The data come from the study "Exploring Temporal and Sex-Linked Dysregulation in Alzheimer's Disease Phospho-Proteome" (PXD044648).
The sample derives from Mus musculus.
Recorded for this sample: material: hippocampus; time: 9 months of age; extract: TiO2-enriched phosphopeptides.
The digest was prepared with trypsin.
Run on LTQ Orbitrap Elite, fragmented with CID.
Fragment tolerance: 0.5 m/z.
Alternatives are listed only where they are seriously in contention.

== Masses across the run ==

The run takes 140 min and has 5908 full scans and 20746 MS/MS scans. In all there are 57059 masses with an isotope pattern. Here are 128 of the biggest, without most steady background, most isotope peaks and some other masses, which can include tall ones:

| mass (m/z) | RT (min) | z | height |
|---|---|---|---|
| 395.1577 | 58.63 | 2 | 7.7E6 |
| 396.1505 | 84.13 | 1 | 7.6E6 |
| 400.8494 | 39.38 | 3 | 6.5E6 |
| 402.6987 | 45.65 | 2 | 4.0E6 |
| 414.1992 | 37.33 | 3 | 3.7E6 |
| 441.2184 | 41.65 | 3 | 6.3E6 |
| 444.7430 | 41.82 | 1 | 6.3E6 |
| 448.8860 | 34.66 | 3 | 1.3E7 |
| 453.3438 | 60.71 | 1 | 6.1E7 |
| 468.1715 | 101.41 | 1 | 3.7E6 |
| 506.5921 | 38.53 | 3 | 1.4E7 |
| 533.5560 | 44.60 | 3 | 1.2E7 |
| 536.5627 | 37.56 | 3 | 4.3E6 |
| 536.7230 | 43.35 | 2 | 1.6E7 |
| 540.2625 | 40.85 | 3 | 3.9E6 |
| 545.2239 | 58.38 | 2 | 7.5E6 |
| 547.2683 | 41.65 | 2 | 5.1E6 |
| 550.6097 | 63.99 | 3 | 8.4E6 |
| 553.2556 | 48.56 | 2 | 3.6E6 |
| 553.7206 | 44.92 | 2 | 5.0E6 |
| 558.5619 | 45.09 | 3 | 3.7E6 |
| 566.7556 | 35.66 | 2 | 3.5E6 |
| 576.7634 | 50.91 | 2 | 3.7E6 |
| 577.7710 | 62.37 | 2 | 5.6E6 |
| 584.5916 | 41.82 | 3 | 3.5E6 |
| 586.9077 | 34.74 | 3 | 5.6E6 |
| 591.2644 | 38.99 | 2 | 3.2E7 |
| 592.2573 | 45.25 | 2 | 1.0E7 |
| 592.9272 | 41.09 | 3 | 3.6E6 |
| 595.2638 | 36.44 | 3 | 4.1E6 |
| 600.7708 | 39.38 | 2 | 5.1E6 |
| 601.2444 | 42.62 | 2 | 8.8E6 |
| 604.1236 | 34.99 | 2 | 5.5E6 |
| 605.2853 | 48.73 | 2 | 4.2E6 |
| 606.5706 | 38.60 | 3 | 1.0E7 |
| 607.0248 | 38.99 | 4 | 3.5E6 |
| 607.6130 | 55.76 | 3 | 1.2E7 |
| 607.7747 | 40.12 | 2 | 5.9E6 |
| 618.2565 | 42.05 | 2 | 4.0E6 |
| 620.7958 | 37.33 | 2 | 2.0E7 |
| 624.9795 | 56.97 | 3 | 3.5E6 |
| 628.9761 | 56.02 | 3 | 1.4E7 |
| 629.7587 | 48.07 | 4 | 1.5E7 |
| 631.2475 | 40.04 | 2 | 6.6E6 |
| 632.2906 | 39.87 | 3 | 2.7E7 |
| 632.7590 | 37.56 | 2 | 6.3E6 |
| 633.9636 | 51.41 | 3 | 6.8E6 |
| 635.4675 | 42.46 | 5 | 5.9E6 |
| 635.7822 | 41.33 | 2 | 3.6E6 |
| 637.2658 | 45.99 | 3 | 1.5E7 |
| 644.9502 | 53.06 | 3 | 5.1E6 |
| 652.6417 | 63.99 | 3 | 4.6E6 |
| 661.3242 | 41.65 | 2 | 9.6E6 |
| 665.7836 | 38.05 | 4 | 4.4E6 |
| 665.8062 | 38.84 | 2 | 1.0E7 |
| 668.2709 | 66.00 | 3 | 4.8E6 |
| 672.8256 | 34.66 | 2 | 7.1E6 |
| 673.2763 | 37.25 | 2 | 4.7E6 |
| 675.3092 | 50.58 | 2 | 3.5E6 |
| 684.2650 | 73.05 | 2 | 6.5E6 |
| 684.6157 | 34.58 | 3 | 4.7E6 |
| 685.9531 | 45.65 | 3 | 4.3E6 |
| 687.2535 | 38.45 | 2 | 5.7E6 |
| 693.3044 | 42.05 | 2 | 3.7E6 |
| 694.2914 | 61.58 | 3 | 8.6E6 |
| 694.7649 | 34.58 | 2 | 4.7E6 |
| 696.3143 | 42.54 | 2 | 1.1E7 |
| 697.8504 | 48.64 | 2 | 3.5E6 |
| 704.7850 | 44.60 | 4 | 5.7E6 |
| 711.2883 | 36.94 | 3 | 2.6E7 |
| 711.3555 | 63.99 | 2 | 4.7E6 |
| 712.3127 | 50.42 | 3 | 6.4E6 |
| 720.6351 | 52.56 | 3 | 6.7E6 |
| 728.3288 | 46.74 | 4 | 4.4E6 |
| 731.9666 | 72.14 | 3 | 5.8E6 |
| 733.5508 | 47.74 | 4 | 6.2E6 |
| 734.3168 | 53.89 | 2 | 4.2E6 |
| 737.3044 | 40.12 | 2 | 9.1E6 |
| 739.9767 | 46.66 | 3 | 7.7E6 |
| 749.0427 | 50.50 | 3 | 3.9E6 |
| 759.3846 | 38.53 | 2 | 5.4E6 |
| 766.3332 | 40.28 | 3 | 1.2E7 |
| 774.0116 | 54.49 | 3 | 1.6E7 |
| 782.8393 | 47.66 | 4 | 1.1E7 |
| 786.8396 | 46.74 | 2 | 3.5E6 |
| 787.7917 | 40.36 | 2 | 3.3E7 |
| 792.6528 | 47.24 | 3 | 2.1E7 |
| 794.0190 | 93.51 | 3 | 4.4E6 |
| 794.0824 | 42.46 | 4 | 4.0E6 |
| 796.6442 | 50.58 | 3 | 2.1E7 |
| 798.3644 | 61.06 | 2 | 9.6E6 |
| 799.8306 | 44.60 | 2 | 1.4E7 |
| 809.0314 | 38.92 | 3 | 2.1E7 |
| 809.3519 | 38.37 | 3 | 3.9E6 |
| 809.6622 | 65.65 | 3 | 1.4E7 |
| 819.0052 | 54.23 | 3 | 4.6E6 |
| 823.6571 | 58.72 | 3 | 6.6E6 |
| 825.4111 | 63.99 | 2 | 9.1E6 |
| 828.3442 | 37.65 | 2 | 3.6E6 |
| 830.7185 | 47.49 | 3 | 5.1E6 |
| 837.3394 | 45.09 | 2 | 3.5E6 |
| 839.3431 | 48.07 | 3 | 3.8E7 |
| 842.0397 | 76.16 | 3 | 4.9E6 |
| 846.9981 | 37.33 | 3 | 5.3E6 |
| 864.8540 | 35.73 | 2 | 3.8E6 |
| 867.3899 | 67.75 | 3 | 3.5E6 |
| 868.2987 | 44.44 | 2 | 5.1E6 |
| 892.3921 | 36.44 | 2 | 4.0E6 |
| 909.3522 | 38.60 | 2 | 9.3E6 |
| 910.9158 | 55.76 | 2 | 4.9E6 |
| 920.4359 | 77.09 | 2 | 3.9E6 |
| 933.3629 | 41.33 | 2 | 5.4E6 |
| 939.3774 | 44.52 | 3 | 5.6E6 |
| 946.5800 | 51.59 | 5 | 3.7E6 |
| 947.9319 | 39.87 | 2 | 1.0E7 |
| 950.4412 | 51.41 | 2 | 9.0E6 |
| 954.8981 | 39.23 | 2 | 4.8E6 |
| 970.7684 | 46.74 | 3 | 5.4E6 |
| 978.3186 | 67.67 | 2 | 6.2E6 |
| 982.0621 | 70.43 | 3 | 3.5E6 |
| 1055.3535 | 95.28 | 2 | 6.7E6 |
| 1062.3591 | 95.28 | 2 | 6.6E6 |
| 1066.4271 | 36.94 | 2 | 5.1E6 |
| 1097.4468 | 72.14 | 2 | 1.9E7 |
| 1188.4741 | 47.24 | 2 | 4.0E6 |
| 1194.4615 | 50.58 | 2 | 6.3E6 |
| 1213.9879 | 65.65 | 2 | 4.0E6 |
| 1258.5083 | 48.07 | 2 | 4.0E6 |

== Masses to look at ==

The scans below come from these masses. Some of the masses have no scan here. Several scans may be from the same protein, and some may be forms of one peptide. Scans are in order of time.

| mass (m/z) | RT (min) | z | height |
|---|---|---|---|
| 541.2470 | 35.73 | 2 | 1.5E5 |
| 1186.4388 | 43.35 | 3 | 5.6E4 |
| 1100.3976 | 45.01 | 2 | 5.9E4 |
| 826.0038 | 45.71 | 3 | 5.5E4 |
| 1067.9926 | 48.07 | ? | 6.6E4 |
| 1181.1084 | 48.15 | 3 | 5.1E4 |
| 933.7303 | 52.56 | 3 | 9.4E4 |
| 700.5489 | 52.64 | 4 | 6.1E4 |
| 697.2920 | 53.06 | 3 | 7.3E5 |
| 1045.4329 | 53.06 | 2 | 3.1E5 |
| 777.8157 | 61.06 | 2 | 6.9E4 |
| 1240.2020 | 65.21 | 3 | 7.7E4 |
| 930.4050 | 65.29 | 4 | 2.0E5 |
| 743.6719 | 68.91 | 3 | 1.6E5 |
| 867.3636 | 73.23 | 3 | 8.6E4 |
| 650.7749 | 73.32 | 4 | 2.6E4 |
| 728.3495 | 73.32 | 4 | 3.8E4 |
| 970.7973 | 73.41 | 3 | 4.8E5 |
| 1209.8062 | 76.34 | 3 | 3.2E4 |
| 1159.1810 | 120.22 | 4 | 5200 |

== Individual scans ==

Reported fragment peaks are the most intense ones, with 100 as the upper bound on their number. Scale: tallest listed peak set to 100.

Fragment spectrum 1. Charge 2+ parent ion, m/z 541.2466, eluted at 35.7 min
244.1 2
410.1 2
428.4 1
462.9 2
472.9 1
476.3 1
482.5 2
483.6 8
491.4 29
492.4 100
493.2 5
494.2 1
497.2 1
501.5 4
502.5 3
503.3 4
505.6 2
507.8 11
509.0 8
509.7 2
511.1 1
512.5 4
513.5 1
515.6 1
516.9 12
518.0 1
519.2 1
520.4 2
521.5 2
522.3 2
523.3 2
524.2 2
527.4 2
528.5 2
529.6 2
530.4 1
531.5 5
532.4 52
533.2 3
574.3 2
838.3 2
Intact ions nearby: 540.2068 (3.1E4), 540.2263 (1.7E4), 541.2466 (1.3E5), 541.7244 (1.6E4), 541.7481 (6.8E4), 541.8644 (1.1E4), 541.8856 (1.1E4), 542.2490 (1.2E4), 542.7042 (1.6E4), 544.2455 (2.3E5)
Peaks accounted for: 503.3 = y_4 | 410.1 = b_4-H3PO4 | 492.4 = p-H3PO4²⁺ | 532.4 = p-H2O²⁺
Match: RSPS[Phospho]APVC[Carbamidomethyl]K, fairly confident
From: Protein FAM117B (Fam117b, Q3U3E2)

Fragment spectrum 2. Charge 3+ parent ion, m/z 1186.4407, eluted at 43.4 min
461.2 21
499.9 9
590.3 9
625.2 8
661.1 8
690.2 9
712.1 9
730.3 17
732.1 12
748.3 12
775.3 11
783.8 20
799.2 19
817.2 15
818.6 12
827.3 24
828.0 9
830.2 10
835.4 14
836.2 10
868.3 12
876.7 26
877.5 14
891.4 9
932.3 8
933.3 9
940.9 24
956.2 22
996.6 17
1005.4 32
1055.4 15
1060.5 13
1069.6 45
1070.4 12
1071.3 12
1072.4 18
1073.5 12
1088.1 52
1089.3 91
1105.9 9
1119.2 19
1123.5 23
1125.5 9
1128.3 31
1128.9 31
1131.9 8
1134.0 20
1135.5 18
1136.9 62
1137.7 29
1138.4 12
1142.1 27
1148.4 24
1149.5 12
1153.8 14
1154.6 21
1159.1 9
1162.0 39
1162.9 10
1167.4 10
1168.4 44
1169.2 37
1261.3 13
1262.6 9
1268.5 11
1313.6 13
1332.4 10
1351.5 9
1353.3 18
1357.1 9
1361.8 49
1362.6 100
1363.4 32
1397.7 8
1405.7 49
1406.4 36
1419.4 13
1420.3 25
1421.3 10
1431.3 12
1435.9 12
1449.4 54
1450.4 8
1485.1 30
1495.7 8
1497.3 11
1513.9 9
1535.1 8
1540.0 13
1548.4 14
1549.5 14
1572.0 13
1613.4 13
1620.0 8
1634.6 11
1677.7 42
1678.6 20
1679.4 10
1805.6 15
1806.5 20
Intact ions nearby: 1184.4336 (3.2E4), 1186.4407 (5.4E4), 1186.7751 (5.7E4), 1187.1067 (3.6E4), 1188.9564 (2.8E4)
Peaks accounted for: 461.2 = y_4 | 690.2 = y_7 | 1261.3 = y_11 | 1332.4 = y_12 | 1419.4 = y_13 | 783.8 = y_14²⁺ | 876.7 = y_16²⁺ | 940.9 = y_17²⁺ | 1005.4 = y_18²⁺ | 1134.0 = y_20²⁺ | 1313.6 = y_23²⁺ | 1361.8 = y_24²⁺ | 1405.7 = y_25²⁺ | 1449.4 = y_26²⁺ | 661.1 = b_8 | 748.3 = b_9 | 1420.3 = b_15 | 1805.6 = b_18 | 1677.7 = b_32²⁺ | 956.2 = y_18-H3PO4²⁺ | 817.2 = b_10-H2O | 1540.0 = b_30-H2O²⁺ | 1069.6 = y_19²⁺ or b_21²⁺ | 1548.4 = b_16 or y_14-H2O | 1153.8 = p-H3PO4³⁺ | 1421.3 = b_15 iso1 | 1806.5 = b_18 iso1
Match: EGGGDSSASSPTEEEQEQGEM[Oxidation]SAC[Carbamidomethyl]S[Phospho]DEGTAQEGK, fairly confident or EGGGDSSASSPTEEEQEQGEM[Oxidation]S[Phospho]AC[Carbamidomethyl]SDEGTAQEGK, doubtful
From: MARCKS-related protein (Marcksl1, P28667)

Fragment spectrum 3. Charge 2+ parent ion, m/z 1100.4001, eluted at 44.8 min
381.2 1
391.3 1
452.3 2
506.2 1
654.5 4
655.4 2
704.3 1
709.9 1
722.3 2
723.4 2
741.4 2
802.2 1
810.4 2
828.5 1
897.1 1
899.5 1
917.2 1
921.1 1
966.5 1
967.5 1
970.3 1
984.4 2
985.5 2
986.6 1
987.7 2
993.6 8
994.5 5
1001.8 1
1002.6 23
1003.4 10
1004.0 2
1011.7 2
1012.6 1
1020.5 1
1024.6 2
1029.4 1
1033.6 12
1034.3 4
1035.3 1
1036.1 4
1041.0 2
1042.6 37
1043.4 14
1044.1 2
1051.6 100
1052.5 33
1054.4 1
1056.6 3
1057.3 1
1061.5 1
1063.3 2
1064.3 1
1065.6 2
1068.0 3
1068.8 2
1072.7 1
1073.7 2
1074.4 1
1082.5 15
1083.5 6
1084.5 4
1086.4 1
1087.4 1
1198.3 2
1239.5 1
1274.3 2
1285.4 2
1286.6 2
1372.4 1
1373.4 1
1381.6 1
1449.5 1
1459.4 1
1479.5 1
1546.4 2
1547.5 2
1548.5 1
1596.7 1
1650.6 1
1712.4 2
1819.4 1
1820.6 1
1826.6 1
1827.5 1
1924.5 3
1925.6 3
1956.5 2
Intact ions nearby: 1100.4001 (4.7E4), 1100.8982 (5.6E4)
Peaks accounted for: 654.5 = b_7 | 1002.6 = b_11 | 1924.5 = b_19 | 984.4 = b_11-H2O | 1042.6 = b_12-NH3 | 1596.7 = b_17-H3PO4 | 1051.6 = p-H3PO4²⁺ | 655.4 = b_7 iso1 | 1925.6 = b_19 iso1
Match: APLVASDSSSSGGS[Phospho]DS[Phospho]EDDEK, tentative or APLVASDSSSS[Phospho]GGSDS[Phospho]EDDEK, doubtful or APLVASDSSS[Phospho]SGGSDS[Phospho]EDDEK, doubtful
From: Serine/threonine-protein phosphatase 6 regulatory subunit 2 (Ppp6r2, Q8R3Q2)

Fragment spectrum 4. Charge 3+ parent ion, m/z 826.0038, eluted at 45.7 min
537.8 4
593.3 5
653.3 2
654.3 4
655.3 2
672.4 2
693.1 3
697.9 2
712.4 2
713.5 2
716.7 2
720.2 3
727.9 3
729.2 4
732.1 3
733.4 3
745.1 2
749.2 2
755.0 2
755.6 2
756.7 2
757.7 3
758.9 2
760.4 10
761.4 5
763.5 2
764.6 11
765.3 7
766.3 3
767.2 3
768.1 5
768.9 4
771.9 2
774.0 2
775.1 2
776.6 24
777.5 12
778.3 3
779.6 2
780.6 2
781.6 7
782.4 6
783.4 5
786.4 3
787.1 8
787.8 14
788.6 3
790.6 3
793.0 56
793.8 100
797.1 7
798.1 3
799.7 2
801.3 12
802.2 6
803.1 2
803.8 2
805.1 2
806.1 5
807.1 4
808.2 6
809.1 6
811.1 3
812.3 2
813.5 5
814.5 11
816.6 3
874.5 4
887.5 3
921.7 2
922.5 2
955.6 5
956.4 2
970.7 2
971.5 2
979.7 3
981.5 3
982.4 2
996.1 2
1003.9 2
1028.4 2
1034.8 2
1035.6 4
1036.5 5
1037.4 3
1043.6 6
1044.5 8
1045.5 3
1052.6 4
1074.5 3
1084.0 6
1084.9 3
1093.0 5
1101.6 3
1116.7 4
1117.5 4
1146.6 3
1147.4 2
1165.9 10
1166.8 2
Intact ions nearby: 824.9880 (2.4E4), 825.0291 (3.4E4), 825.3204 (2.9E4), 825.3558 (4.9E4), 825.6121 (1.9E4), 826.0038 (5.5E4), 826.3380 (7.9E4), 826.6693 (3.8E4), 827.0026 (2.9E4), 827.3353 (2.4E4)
Peaks accounted for: 1074.5 = y_8 | 720.2 = b_6-H3PO4 | 801.3 = b_6-NH3 | 793.8 = p-H3PO4³⁺ | 802.2 = b_6-NH3 iso1
Match: YQEDS[Phospho]DPERSDYEEHQLQK, fairly confident or YQEDSDPERS[Phospho]DYEEHQLQK, doubtful
From: RNA demethylase ALKBH5 (Alkbh5, Q3TSG4)

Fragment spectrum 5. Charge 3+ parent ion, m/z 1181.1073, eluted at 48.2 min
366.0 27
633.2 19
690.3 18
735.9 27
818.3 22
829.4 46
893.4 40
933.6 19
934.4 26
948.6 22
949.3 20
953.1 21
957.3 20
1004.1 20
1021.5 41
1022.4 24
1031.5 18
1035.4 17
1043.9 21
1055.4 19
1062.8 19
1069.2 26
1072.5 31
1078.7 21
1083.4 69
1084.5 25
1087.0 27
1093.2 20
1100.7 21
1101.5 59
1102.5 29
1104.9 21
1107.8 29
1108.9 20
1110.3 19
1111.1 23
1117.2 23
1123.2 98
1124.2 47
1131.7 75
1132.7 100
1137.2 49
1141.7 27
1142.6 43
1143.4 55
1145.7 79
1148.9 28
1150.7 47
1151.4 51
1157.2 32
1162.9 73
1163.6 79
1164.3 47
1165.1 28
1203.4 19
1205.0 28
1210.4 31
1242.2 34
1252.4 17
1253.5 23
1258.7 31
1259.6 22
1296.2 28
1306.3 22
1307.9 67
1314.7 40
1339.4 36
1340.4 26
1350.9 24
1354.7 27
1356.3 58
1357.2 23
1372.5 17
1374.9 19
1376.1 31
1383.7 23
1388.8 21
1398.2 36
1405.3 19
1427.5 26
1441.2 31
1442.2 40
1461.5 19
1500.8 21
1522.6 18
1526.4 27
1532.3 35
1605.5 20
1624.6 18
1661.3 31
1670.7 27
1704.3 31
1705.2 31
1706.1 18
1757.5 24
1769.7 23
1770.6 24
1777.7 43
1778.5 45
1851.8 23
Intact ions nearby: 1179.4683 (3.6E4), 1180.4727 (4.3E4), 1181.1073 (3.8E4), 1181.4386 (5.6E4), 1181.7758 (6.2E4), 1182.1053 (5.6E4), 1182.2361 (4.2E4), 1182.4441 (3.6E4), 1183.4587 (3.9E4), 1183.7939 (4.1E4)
Peaks accounted for: 690.3 = y_7 | 934.4 = y_9 | 1021.5 = y_10 | 1252.4 = y_12 | 1339.4 = y_13 | 735.9 = y_14²⁺ | 957.3 = y_18²⁺ | 1150.7 = y_21²⁺ | 1441.2 = y_26²⁺ | 1242.2 = b_13 | 1757.5 = b_17 | 1145.7 = b_22²⁺ | 1605.5 = b_31²⁺ | 1532.3 = b_30-H2O²⁺ | 633.2 = y_6 or a_8 | 1022.4 = y_10 iso1 | 1340.4 = y_13 iso1
Match: EGGGDSSASS[Phospho]PTEEEQEQGEMSAC[Carbamidomethyl]SDEGTAQEGK, tentative or EGGGDSSAS[Phospho]SPTEEEQEQGEMSAC[Carbamidomethyl]SDEGTAQEGK, doubtful or EGGGDSS[Phospho]ASSPTEEEQEQGEMSAC[Carbamidomethyl]SDEGTAQEGK, doubtful or EGGGDS[Phospho]SASSPTEEEQEQGEMSAC[Carbamidomethyl]SDEGTAQEGK, doubtful
From: MARCKS-related protein (Marcksl1, P28667)

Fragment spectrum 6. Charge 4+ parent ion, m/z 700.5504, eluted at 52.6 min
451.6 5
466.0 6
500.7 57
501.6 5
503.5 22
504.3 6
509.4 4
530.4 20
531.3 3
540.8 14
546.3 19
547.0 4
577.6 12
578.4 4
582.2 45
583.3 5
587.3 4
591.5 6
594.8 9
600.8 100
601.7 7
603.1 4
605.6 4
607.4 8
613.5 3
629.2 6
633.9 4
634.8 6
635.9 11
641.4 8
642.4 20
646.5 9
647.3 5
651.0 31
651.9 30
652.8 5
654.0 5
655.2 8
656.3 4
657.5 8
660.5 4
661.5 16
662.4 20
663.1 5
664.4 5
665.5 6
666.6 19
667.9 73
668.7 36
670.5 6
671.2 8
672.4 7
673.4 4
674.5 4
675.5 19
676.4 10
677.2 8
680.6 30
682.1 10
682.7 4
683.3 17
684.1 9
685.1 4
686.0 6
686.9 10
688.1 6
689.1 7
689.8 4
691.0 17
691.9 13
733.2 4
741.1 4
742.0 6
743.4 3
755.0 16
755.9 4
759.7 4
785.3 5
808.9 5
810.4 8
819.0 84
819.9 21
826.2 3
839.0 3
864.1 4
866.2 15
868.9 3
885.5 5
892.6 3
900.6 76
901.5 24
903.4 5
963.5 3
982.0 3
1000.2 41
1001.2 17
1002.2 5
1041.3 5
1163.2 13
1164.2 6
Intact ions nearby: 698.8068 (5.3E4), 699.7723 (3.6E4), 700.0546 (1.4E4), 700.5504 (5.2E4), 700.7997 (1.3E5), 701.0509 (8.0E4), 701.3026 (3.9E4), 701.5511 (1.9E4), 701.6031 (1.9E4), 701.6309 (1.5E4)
Peaks accounted for: 1000.2 = y_8 | 500.7 = y_8²⁺ | 1163.2 = y_9 | 582.2 = y_9²⁺ | 646.5 = y_10²⁺ | 577.6 = b_11²⁺ | 755.0 = b_14²⁺ | 819.0 = b_15²⁺ | 900.6 = b_16²⁺ | 600.8 = b_16³⁺ | 1001.2 = y_8 iso1 | 1164.2 = y_9 iso1
Match: AGIPQHHPPM[Oxidation]AQNLQYPDDS[Phospho]DDEK, fairly confident
From: Nectin-1 (Nectin1, Q9JKF6)

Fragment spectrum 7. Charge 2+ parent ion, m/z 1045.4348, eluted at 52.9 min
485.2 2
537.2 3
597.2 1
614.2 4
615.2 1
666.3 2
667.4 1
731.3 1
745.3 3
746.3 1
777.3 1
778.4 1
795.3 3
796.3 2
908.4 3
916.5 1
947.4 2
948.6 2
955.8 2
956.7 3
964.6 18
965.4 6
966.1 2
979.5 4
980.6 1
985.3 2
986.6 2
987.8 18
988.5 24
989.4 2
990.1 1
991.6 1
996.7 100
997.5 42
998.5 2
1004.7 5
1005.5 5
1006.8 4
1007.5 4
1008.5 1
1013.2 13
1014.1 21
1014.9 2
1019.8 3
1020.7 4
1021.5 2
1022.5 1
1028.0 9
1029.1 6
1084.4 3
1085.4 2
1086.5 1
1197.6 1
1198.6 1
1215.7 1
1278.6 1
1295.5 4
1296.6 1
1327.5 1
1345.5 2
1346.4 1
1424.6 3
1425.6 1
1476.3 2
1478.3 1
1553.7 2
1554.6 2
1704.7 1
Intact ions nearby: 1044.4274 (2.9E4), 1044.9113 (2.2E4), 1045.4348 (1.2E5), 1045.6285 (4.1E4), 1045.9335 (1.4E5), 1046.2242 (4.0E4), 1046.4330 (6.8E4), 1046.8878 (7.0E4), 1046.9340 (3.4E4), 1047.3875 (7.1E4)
Peaks accounted for: 537.2 = y_4 | 795.3 = y_6 | 908.4 = y_7 | 1007.5 = y_8 | 988.5 = y_16²⁺ | 614.2 = b_5 | 745.3 = b_6 | 1295.5 = b_11 | 1424.6 = b_12 | 979.5 = y_16-H2O²⁺ | 985.3 = b_9-H3PO4 | 1084.4 = b_10-H3PO4 | 1197.6 = b_11-H3PO4 | 996.7 = p-H3PO4²⁺ | 615.2 = b_5 iso1 | 746.3 = b_6 iso1 | 796.3 = y_6 iso1 | 1008.5 = y_8 iso1 | 1085.4 = b_10-H3PO4 iso1 | 1296.6 = b_11 iso1 | 1425.6 = b_12 iso1
Match: NRDVEMGNS[Phospho]VIEENEM[Oxidation]K, confident
From: Excitatory amino acid transporter 1 (Slc1a3, P56564)

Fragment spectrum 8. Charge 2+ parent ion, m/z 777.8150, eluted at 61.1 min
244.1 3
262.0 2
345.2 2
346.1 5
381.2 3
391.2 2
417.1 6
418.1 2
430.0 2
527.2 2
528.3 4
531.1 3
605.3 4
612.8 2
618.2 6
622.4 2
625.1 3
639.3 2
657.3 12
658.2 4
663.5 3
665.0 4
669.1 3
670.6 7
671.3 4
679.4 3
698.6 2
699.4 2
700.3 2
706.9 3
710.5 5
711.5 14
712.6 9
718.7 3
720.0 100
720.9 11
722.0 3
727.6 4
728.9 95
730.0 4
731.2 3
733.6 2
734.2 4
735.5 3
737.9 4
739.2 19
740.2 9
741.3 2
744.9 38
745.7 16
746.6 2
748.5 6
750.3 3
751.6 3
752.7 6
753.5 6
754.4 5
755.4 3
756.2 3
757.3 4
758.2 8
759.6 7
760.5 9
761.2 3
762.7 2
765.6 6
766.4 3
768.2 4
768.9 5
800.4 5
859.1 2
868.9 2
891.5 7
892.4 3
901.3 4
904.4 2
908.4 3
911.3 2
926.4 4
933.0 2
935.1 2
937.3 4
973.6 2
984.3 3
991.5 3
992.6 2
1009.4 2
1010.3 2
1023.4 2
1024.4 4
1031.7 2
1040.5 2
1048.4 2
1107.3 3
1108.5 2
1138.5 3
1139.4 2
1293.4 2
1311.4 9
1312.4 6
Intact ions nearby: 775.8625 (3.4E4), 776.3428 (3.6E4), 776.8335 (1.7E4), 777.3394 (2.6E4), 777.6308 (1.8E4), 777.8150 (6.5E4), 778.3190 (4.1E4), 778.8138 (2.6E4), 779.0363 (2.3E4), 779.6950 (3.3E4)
Peaks accounted for: 618.2 = y_4 | 937.3 = b_9 | 1009.4 = y_9-H3PO4 | 728.9 = p-H3PO4²⁺
Match: C[Carbamidomethyl]TSVSSLDSFES[Phospho]R, tentative or C[Carbamidomethyl]TSVSSLDS[Phospho]FESR, doubtful
From: Adenomatous polyposis coli protein (Apc, Q61315), if the peptide is right

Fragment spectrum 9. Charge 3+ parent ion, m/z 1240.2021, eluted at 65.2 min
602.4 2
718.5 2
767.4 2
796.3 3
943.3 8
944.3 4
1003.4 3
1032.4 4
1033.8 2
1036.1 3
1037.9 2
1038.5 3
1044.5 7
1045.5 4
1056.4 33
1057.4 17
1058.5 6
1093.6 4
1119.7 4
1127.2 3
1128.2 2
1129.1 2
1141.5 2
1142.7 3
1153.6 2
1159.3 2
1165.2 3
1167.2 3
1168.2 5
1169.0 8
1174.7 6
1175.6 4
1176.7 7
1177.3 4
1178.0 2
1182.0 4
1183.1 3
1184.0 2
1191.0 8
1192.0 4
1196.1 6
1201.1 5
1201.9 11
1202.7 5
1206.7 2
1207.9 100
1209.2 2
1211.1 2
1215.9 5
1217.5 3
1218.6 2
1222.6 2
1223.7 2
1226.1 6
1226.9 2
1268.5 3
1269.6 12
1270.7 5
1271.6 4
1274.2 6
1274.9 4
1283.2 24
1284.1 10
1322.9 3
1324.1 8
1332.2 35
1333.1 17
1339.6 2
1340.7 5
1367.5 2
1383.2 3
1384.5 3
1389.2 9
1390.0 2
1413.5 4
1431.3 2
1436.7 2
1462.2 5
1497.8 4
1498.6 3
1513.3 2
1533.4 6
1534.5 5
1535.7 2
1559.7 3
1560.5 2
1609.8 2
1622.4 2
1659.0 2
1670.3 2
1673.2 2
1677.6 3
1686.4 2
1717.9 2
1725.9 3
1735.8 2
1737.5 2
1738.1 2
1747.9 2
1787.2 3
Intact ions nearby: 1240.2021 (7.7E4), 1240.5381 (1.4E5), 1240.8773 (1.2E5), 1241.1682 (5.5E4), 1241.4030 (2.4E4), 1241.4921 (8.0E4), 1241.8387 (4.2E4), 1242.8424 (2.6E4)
Peaks accounted for: 602.4 = y_5 | 1269.6 = y_11 | 1332.2 = y_22²⁺ | 1462.2 = y_24²⁺ | 796.3 = b_7 | 943.3 = b_8 | 1056.4 = b_9 | 1268.5 = b_11 | 1032.4 = y_17-H3PO4²⁺ | 1339.6 = y_23-H3PO4²⁺ | 1044.5 = b_18-H3PO4²⁺ | 1176.7 = b_20-H3PO4²⁺ | 1283.2 = y_22-H3PO4²⁺ or y_21²⁺ | 1207.9 = p-H3PO4³⁺ | 944.3 = b_8 iso1 | 1057.4 = b_9 iso1 | 1270.7 = y_11 iso1
Match: LHESEEAFIPDDSSQYRT[Phospho]PS[Phospho]PGEQQQVQEVK, tentative or LHESEEAFIPDDS[Phospho]SQYRTPS[Phospho]PGEQQQVQEVK, doubtful or LHESEEAFIPDDSS[Phospho]QYRTPS[Phospho]PGEQQQVQEVK, doubtful
From: Small membrane A-kinase anchor protein (Q9CPS8)

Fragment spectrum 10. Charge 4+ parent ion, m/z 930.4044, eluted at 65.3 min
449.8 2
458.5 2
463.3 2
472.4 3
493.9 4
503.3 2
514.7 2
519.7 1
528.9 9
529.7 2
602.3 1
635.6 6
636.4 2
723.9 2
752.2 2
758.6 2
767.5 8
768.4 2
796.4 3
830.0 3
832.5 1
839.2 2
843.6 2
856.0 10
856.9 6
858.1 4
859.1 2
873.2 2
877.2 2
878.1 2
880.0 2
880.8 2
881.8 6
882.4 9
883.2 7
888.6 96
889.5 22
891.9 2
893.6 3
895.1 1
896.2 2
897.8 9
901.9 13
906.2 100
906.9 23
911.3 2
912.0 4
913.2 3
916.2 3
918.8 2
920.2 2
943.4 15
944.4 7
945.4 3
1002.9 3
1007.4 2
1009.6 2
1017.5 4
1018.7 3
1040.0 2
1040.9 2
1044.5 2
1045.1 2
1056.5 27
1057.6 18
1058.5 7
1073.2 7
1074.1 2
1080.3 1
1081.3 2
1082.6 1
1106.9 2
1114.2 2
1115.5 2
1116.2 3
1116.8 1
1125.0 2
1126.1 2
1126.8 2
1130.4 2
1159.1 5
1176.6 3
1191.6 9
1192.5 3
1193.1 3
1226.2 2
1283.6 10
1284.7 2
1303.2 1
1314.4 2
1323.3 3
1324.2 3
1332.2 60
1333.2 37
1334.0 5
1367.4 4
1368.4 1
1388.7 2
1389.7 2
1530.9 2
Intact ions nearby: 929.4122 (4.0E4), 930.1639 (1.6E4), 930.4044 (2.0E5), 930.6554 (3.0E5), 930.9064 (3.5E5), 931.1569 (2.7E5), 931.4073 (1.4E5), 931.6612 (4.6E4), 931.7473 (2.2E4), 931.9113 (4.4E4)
Peaks accounted for: 503.3 = y_4 | 1115.5 = y_9 | 1017.5 = y_16²⁺ | 1125.0 = y_18²⁺ | 1283.6 = y_21²⁺ | 1332.2 = y_22²⁺ | 888.6 = y_22³⁺ | 1388.7 = y_23²⁺ | 796.4 = b_7 | 943.4 = b_8 | 472.4 = b_8²⁺ | 1056.5 = b_9 | 528.9 = b_9²⁺ | 843.6 = b_15²⁺ | 1002.9 = b_17²⁺ | 1191.6 = b_30³⁺ | 882.4 = y_22-H2O³⁺ | 1044.5 = b_18-H3PO4²⁺ | 1176.6 = b_20-H3PO4²⁺ | 856.0 = y_22-H3PO4³⁺ or y_21³⁺ | 906.2 = p-H3PO4⁴⁺ | 944.4 = b_8 iso1 | 1057.6 = b_9 iso1
Match: LHESEEAFIPDDSSQYRT[Phospho]PS[Phospho]PGEQQQVQEVK, leaning or LHESEEAFIPDDSS[Phospho]QYRTPS[Phospho]PGEQQQVQEVK, doubtful or LHESEEAFIPDDS[Phospho]SQYRTPS[Phospho]PGEQQQVQEVK, doubtful
From: Small membrane A-kinase anchor protein (Q9CPS8)

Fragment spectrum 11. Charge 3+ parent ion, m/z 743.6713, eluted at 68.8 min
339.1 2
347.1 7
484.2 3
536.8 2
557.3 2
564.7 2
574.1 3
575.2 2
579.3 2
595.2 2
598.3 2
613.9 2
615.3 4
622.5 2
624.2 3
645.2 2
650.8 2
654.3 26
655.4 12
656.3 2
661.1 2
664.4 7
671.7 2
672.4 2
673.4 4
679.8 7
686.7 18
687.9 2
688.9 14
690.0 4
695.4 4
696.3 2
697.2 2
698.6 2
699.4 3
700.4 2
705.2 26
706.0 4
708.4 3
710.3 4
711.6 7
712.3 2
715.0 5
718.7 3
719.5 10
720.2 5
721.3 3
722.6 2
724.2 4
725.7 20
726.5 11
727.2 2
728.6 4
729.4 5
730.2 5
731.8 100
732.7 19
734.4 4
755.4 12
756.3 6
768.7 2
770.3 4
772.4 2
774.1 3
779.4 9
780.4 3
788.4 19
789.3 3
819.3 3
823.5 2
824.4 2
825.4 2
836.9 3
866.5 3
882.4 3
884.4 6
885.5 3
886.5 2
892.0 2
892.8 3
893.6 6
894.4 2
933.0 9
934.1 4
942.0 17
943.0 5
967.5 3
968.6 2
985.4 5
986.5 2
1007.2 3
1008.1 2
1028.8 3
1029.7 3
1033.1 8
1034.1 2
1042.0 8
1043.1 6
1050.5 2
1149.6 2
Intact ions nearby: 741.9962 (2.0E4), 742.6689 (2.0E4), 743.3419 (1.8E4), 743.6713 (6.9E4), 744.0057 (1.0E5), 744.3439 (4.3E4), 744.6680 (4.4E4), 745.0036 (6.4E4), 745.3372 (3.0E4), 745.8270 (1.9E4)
Peaks accounted for: 654.3 = y_6 | 755.4 = y_7 | 884.4 = y_8 | 788.4 = b_15²⁺ | 942.0 = b_18²⁺ | 866.5 = y_8-H2O | 624.2 = b_13-H3PO4²⁺ | 688.9 = b_14-H3PO4²⁺ | 779.4 = b_15-H2O²⁺ | 933.0 = b_18-H2O²⁺ | 1042.0 = b_20²⁺ or y_20-H2O²⁺ | 655.4 = y_6 iso1 | 756.3 = y_7 iso1
Match: KAGS[Phospho]DGDIMDSSTETPPISIK, leaning or KAGSDGDIMDS[Phospho]STETPPISIK, doubtful
From: Capping protein, Arp2/3 and myosin-I linker protein 2 (Carmil2, Q3V3V9)

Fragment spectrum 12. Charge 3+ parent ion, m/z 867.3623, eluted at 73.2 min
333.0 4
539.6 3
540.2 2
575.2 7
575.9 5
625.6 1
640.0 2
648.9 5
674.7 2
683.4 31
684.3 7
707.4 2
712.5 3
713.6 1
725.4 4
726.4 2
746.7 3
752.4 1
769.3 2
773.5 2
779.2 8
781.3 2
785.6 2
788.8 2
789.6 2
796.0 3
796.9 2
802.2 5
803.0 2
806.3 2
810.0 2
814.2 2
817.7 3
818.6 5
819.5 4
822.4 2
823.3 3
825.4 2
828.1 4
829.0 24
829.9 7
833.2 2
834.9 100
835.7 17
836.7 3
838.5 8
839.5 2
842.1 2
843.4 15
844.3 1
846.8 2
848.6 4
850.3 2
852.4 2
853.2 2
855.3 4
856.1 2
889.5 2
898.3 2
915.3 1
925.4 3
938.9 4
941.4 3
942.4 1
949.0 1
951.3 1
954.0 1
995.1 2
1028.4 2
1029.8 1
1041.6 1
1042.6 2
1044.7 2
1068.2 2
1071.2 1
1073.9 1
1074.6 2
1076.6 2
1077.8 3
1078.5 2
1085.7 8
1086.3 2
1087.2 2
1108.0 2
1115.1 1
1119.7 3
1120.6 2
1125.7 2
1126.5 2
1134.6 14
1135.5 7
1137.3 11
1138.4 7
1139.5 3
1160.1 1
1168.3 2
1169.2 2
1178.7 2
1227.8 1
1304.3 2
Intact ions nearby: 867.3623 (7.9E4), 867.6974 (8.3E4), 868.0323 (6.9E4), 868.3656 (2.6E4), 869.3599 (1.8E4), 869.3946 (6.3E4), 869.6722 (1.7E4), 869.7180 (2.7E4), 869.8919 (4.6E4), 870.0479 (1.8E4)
Peaks accounted for: 333.0 = y_2 | 925.4 = y_7 | 1137.3 = y_9 | 1304.3 = y_10 | 829.0 = y_20³⁺ | 725.4 = b_6 | 941.4 = b_8 | 648.9 = b_11²⁺ | 1134.6 = b_19²⁺ | 683.4 = b_12-H3PO4²⁺ | 789.6 = b_14-H3PO4²⁺ | 1085.7 = b_19-H3PO4²⁺ | 1178.7 = b_20-H3PO4²⁺ | 838.5 = b_14²⁺ or y_6 | 834.9 = p-H3PO4³⁺ | 726.4 = b_6 iso1 | 942.4 = b_8 iso1 | 1138.4 = y_9 iso1
Match: DLQRPDSEHAFS[Phospho]PDSENFDWK, confident
From: a variant or close relative of Adenomatous polyposis coli protein (Apc, Q61315)

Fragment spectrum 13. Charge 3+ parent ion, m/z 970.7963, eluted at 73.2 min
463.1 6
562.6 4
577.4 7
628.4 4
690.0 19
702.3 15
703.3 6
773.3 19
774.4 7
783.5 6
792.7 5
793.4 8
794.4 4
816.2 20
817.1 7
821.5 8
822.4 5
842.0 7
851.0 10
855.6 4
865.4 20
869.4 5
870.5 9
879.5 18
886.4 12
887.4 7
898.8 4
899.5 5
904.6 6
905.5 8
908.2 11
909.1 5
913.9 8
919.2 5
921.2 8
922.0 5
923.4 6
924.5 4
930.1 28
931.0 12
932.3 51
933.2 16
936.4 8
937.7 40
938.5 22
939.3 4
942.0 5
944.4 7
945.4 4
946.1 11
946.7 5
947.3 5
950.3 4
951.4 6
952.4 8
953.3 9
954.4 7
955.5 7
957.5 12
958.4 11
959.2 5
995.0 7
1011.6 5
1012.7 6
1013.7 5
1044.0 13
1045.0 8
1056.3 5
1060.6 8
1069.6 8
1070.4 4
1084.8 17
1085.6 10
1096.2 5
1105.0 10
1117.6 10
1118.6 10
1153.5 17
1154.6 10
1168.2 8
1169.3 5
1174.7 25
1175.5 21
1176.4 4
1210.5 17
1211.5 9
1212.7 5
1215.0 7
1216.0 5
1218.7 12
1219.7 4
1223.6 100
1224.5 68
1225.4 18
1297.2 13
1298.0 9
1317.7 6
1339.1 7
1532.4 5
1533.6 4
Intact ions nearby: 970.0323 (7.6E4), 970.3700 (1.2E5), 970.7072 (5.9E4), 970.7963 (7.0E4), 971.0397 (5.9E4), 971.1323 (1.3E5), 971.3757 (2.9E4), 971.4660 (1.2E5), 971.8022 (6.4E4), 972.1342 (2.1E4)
Peaks accounted for: 702.3 = y_6 | 773.3 = y_7 | 886.4 = y_8 | 957.5 = y_9 | 1210.5 = y_12 | 690.0 = y_14²⁺ | 930.1 = y_18²⁺ | 1084.8 = y_21²⁺ | 1168.2 = y_22²⁺ | 1218.7 = y_23²⁺ | 953.3 = b_8 | 851.0 = b_15²⁺ | 1069.6 = b_20²⁺ | 869.4 = y_8-NH3 | 1060.6 = b_20-H2O²⁺ | 870.5 = b_16-H2O²⁺ or y_17-H2O²⁺ | 879.5 = y_17²⁺ or b_16²⁺ | 1105.0 = b_21²⁺ or b_22-H3PO4²⁺ | 1153.5 = y_11 or b_22²⁺ | 937.7 = p-H3PO4³⁺ | 703.3 = y_6 iso1 | 774.4 = y_7 iso1 | 887.4 = y_8 iso1 | 1211.5 = y_12 iso1
Match: SEEETS[Phospho]PLVTHQNPAGPVAIAPELESK, leaning or S[Phospho]EEETSPLVTHQNPAGPVAIAPELESK, doubtful or SEEET[Phospho]SPLVTHQNPAGPVAIAPELESK, doubtful
From: Neutral amino acid transporter A (Slc1a4, O35874)

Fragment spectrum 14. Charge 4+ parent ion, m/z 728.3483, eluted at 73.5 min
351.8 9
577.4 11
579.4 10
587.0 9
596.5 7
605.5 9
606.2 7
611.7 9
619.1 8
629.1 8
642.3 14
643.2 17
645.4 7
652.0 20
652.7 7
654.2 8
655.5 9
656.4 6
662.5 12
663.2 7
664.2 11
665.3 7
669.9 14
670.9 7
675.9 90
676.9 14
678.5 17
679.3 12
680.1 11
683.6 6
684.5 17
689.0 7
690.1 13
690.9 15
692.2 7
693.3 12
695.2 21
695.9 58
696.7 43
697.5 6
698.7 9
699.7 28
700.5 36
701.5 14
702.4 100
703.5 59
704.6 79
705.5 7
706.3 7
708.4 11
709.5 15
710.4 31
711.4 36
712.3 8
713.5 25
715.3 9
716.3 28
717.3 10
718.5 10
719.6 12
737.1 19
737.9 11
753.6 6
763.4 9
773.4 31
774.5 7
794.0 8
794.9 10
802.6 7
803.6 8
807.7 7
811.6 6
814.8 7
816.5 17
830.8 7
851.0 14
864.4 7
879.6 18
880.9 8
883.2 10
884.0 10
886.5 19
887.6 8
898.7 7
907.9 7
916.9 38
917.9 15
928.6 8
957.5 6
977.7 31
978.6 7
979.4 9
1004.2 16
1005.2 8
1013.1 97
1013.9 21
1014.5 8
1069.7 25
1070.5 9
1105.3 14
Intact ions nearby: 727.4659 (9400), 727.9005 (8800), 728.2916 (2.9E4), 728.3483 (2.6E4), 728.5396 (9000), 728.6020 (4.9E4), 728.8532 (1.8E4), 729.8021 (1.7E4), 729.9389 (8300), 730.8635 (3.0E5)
Peaks accounted for: 702.4 = y_6 | 773.4 = y_7 | 886.5 = y_8 | 957.5 = y_9 | 690.1 = y_14²⁺ | 851.0 = b_15²⁺ | 977.7 = b_18²⁺ | 1013.1 = b_19²⁺ | 1069.7 = b_20²⁺ | 1105.3 = b_21²⁺ | 928.6 = b_18-H3PO4²⁺ | 879.6 = b_16²⁺ or y_17²⁺ | 703.5 = y_6 iso1 | 774.5 = y_7 iso1 | 887.6 = y_8 iso1
Match: SEEETS[Phospho]PLVTHQNPAGPVAIAPELESK, tentative or S[Phospho]EEETSPLVTHQNPAGPVAIAPELESK, doubtful or SEEET[Phospho]SPLVTHQNPAGPVAIAPELESK, doubtful
From: Neutral amino acid transporter A (Slc1a4, O35874)

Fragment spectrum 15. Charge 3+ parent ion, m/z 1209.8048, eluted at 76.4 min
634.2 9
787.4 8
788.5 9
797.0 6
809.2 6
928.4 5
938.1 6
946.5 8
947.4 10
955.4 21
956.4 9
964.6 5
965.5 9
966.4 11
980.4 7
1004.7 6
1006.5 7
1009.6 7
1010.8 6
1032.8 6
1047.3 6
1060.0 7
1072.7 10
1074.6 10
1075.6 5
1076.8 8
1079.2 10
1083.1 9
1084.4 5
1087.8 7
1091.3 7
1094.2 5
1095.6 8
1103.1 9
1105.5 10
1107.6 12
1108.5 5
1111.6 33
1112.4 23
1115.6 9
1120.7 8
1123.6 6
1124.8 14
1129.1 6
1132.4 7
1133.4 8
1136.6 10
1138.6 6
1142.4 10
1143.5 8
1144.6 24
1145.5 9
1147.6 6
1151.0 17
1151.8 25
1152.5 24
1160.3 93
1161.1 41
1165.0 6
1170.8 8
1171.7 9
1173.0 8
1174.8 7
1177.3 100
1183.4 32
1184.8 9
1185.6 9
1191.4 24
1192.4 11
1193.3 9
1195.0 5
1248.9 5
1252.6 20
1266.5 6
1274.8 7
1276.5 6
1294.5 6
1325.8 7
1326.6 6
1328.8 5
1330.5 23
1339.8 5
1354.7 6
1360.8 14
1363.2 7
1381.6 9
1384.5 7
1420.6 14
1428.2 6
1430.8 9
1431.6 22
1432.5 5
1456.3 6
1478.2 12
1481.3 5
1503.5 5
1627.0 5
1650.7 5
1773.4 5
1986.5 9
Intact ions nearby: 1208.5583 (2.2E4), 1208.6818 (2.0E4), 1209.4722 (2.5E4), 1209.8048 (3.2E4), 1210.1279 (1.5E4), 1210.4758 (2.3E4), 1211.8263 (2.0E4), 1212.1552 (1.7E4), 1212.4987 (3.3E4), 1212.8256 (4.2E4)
Peaks accounted for: 1091.3 = b_9 | 1084.4 = b_18²⁺ | 1111.6 = y_18-H2O²⁺ | 1144.6 = b_10-H2O | 634.2 = a_5 | 1145.5 = b_10-H2O iso1
Match: EMKC[Carbamidomethyl]LDANEAEPVFDEC[Carbamidomethyl]EGVDEY[Phospho]NEMPMPV, doubtful or EVDQDDEENS[Phospho]EEDEMDSGTMVRAAGDEMGTVR via the M+1 peak, doubtful

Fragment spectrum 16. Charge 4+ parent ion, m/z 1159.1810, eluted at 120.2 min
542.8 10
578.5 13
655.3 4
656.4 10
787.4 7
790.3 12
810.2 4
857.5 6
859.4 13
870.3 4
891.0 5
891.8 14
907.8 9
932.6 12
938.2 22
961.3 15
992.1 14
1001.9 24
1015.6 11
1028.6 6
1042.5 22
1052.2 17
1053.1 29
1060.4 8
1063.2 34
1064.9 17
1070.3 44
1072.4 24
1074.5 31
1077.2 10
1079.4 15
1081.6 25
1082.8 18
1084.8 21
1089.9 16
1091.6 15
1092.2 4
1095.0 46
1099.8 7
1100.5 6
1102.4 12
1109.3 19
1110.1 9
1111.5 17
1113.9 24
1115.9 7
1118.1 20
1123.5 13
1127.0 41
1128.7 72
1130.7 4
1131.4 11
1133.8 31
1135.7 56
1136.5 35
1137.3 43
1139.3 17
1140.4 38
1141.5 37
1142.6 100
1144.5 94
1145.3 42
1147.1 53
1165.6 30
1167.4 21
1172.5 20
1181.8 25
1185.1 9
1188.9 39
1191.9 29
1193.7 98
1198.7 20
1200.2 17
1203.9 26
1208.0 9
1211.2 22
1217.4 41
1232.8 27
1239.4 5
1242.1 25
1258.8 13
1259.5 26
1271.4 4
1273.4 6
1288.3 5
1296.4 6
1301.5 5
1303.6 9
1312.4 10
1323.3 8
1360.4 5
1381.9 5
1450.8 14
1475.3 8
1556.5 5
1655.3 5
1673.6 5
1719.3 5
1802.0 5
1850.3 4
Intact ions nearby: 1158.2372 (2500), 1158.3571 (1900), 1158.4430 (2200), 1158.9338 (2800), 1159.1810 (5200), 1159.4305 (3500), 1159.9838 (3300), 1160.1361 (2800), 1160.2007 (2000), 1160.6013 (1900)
Peaks accounted for: no assignments
Match: none found

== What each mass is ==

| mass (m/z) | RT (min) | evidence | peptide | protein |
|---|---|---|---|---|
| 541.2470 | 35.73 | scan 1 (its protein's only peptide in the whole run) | RSPS[Phospho]APVC[Carbamidomethyl]K | Fam117b (rests on one peptide) |
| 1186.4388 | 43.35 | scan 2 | EGGGDSSASSPTEEEQEQGEM[Oxidation]SAC[Carbamidomethyl]S[Phospho]DEGTAQEGK (site uncertain) | Marcksl1 |
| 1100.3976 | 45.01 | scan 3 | APLVASDSSSSGGS[Phospho]DS[Phospho]EDDEK (site uncertain) | Ppp6r2 |
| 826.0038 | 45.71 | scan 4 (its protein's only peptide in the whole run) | YQEDS[Phospho]DPERSDYEEHQLQK (site uncertain) | Alkbh5 (rests on one peptide) |
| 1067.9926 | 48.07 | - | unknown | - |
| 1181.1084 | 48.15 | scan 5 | EGGGDSSASS[Phospho]PTEEEQEQGEMSAC[Carbamidomethyl]SDEGTAQEGK (site uncertain) | Marcksl1 |
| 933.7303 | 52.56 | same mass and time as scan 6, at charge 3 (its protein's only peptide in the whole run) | AGIPQHHPPM[Oxidation]AQNLQYPDDS[Phospho]DDEK | Nectin1 (rests on one peptide) |
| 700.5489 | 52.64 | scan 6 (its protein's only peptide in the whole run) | AGIPQHHPPM[Oxidation]AQNLQYPDDS[Phospho]DDEK | Nectin1 (rests on one peptide) |
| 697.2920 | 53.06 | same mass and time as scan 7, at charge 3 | NRDVEMGNS[Phospho]VIEENEM[Oxidation]K | Slc1a3 |
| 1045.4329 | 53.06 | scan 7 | NRDVEMGNS[Phospho]VIEENEM[Oxidation]K | Slc1a3 |
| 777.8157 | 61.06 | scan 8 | C[Carbamidomethyl]TSVSSLDSFES[Phospho]R (only a guess) | Apc, if the peptide is right |
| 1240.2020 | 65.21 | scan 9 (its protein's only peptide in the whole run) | LHESEEAFIPDDSSQYRT[Phospho]PS[Phospho]PGEQQQVQEVK (site uncertain) | Small membrane A-kinase anchor protein (Q9CPS8) (rests on one peptide) |
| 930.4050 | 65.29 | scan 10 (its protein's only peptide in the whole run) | LHESEEAFIPDDSSQYRT[Phospho]PS[Phospho]PGEQQQVQEVK (site uncertain) | Small membrane A-kinase anchor protein (Q9CPS8) (rests on one peptide) |
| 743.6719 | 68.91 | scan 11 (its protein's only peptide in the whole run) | KAGS[Phospho]DGDIMDSSTETPPISIK (site uncertain) | Carmil2 (rests on one peptide) |
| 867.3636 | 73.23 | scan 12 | DLQRPDSEHAFS[Phospho]PDSENFDWK | a variant or close relative of Apc |
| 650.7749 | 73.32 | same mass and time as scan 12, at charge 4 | DLQRPDSEHAFS[Phospho]PDSENFDWK | a variant or close relative of Apc |
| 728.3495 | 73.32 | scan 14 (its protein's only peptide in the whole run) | SEEETS[Phospho]PLVTHQNPAGPVAIAPELESK (site uncertain) | Slc1a4 (rests on one peptide) |
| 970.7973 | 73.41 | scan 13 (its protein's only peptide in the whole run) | SEEETS[Phospho]PLVTHQNPAGPVAIAPELESK (site uncertain) | Slc1a4 (rests on one peptide) |
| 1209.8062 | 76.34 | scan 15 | EMKC[Carbamidomethyl]LDANEAEPVFDEC[Carbamidomethyl]EGVDEY[Phospho]NEMPMPV (only a guess) | - |
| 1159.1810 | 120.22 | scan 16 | unknown | - |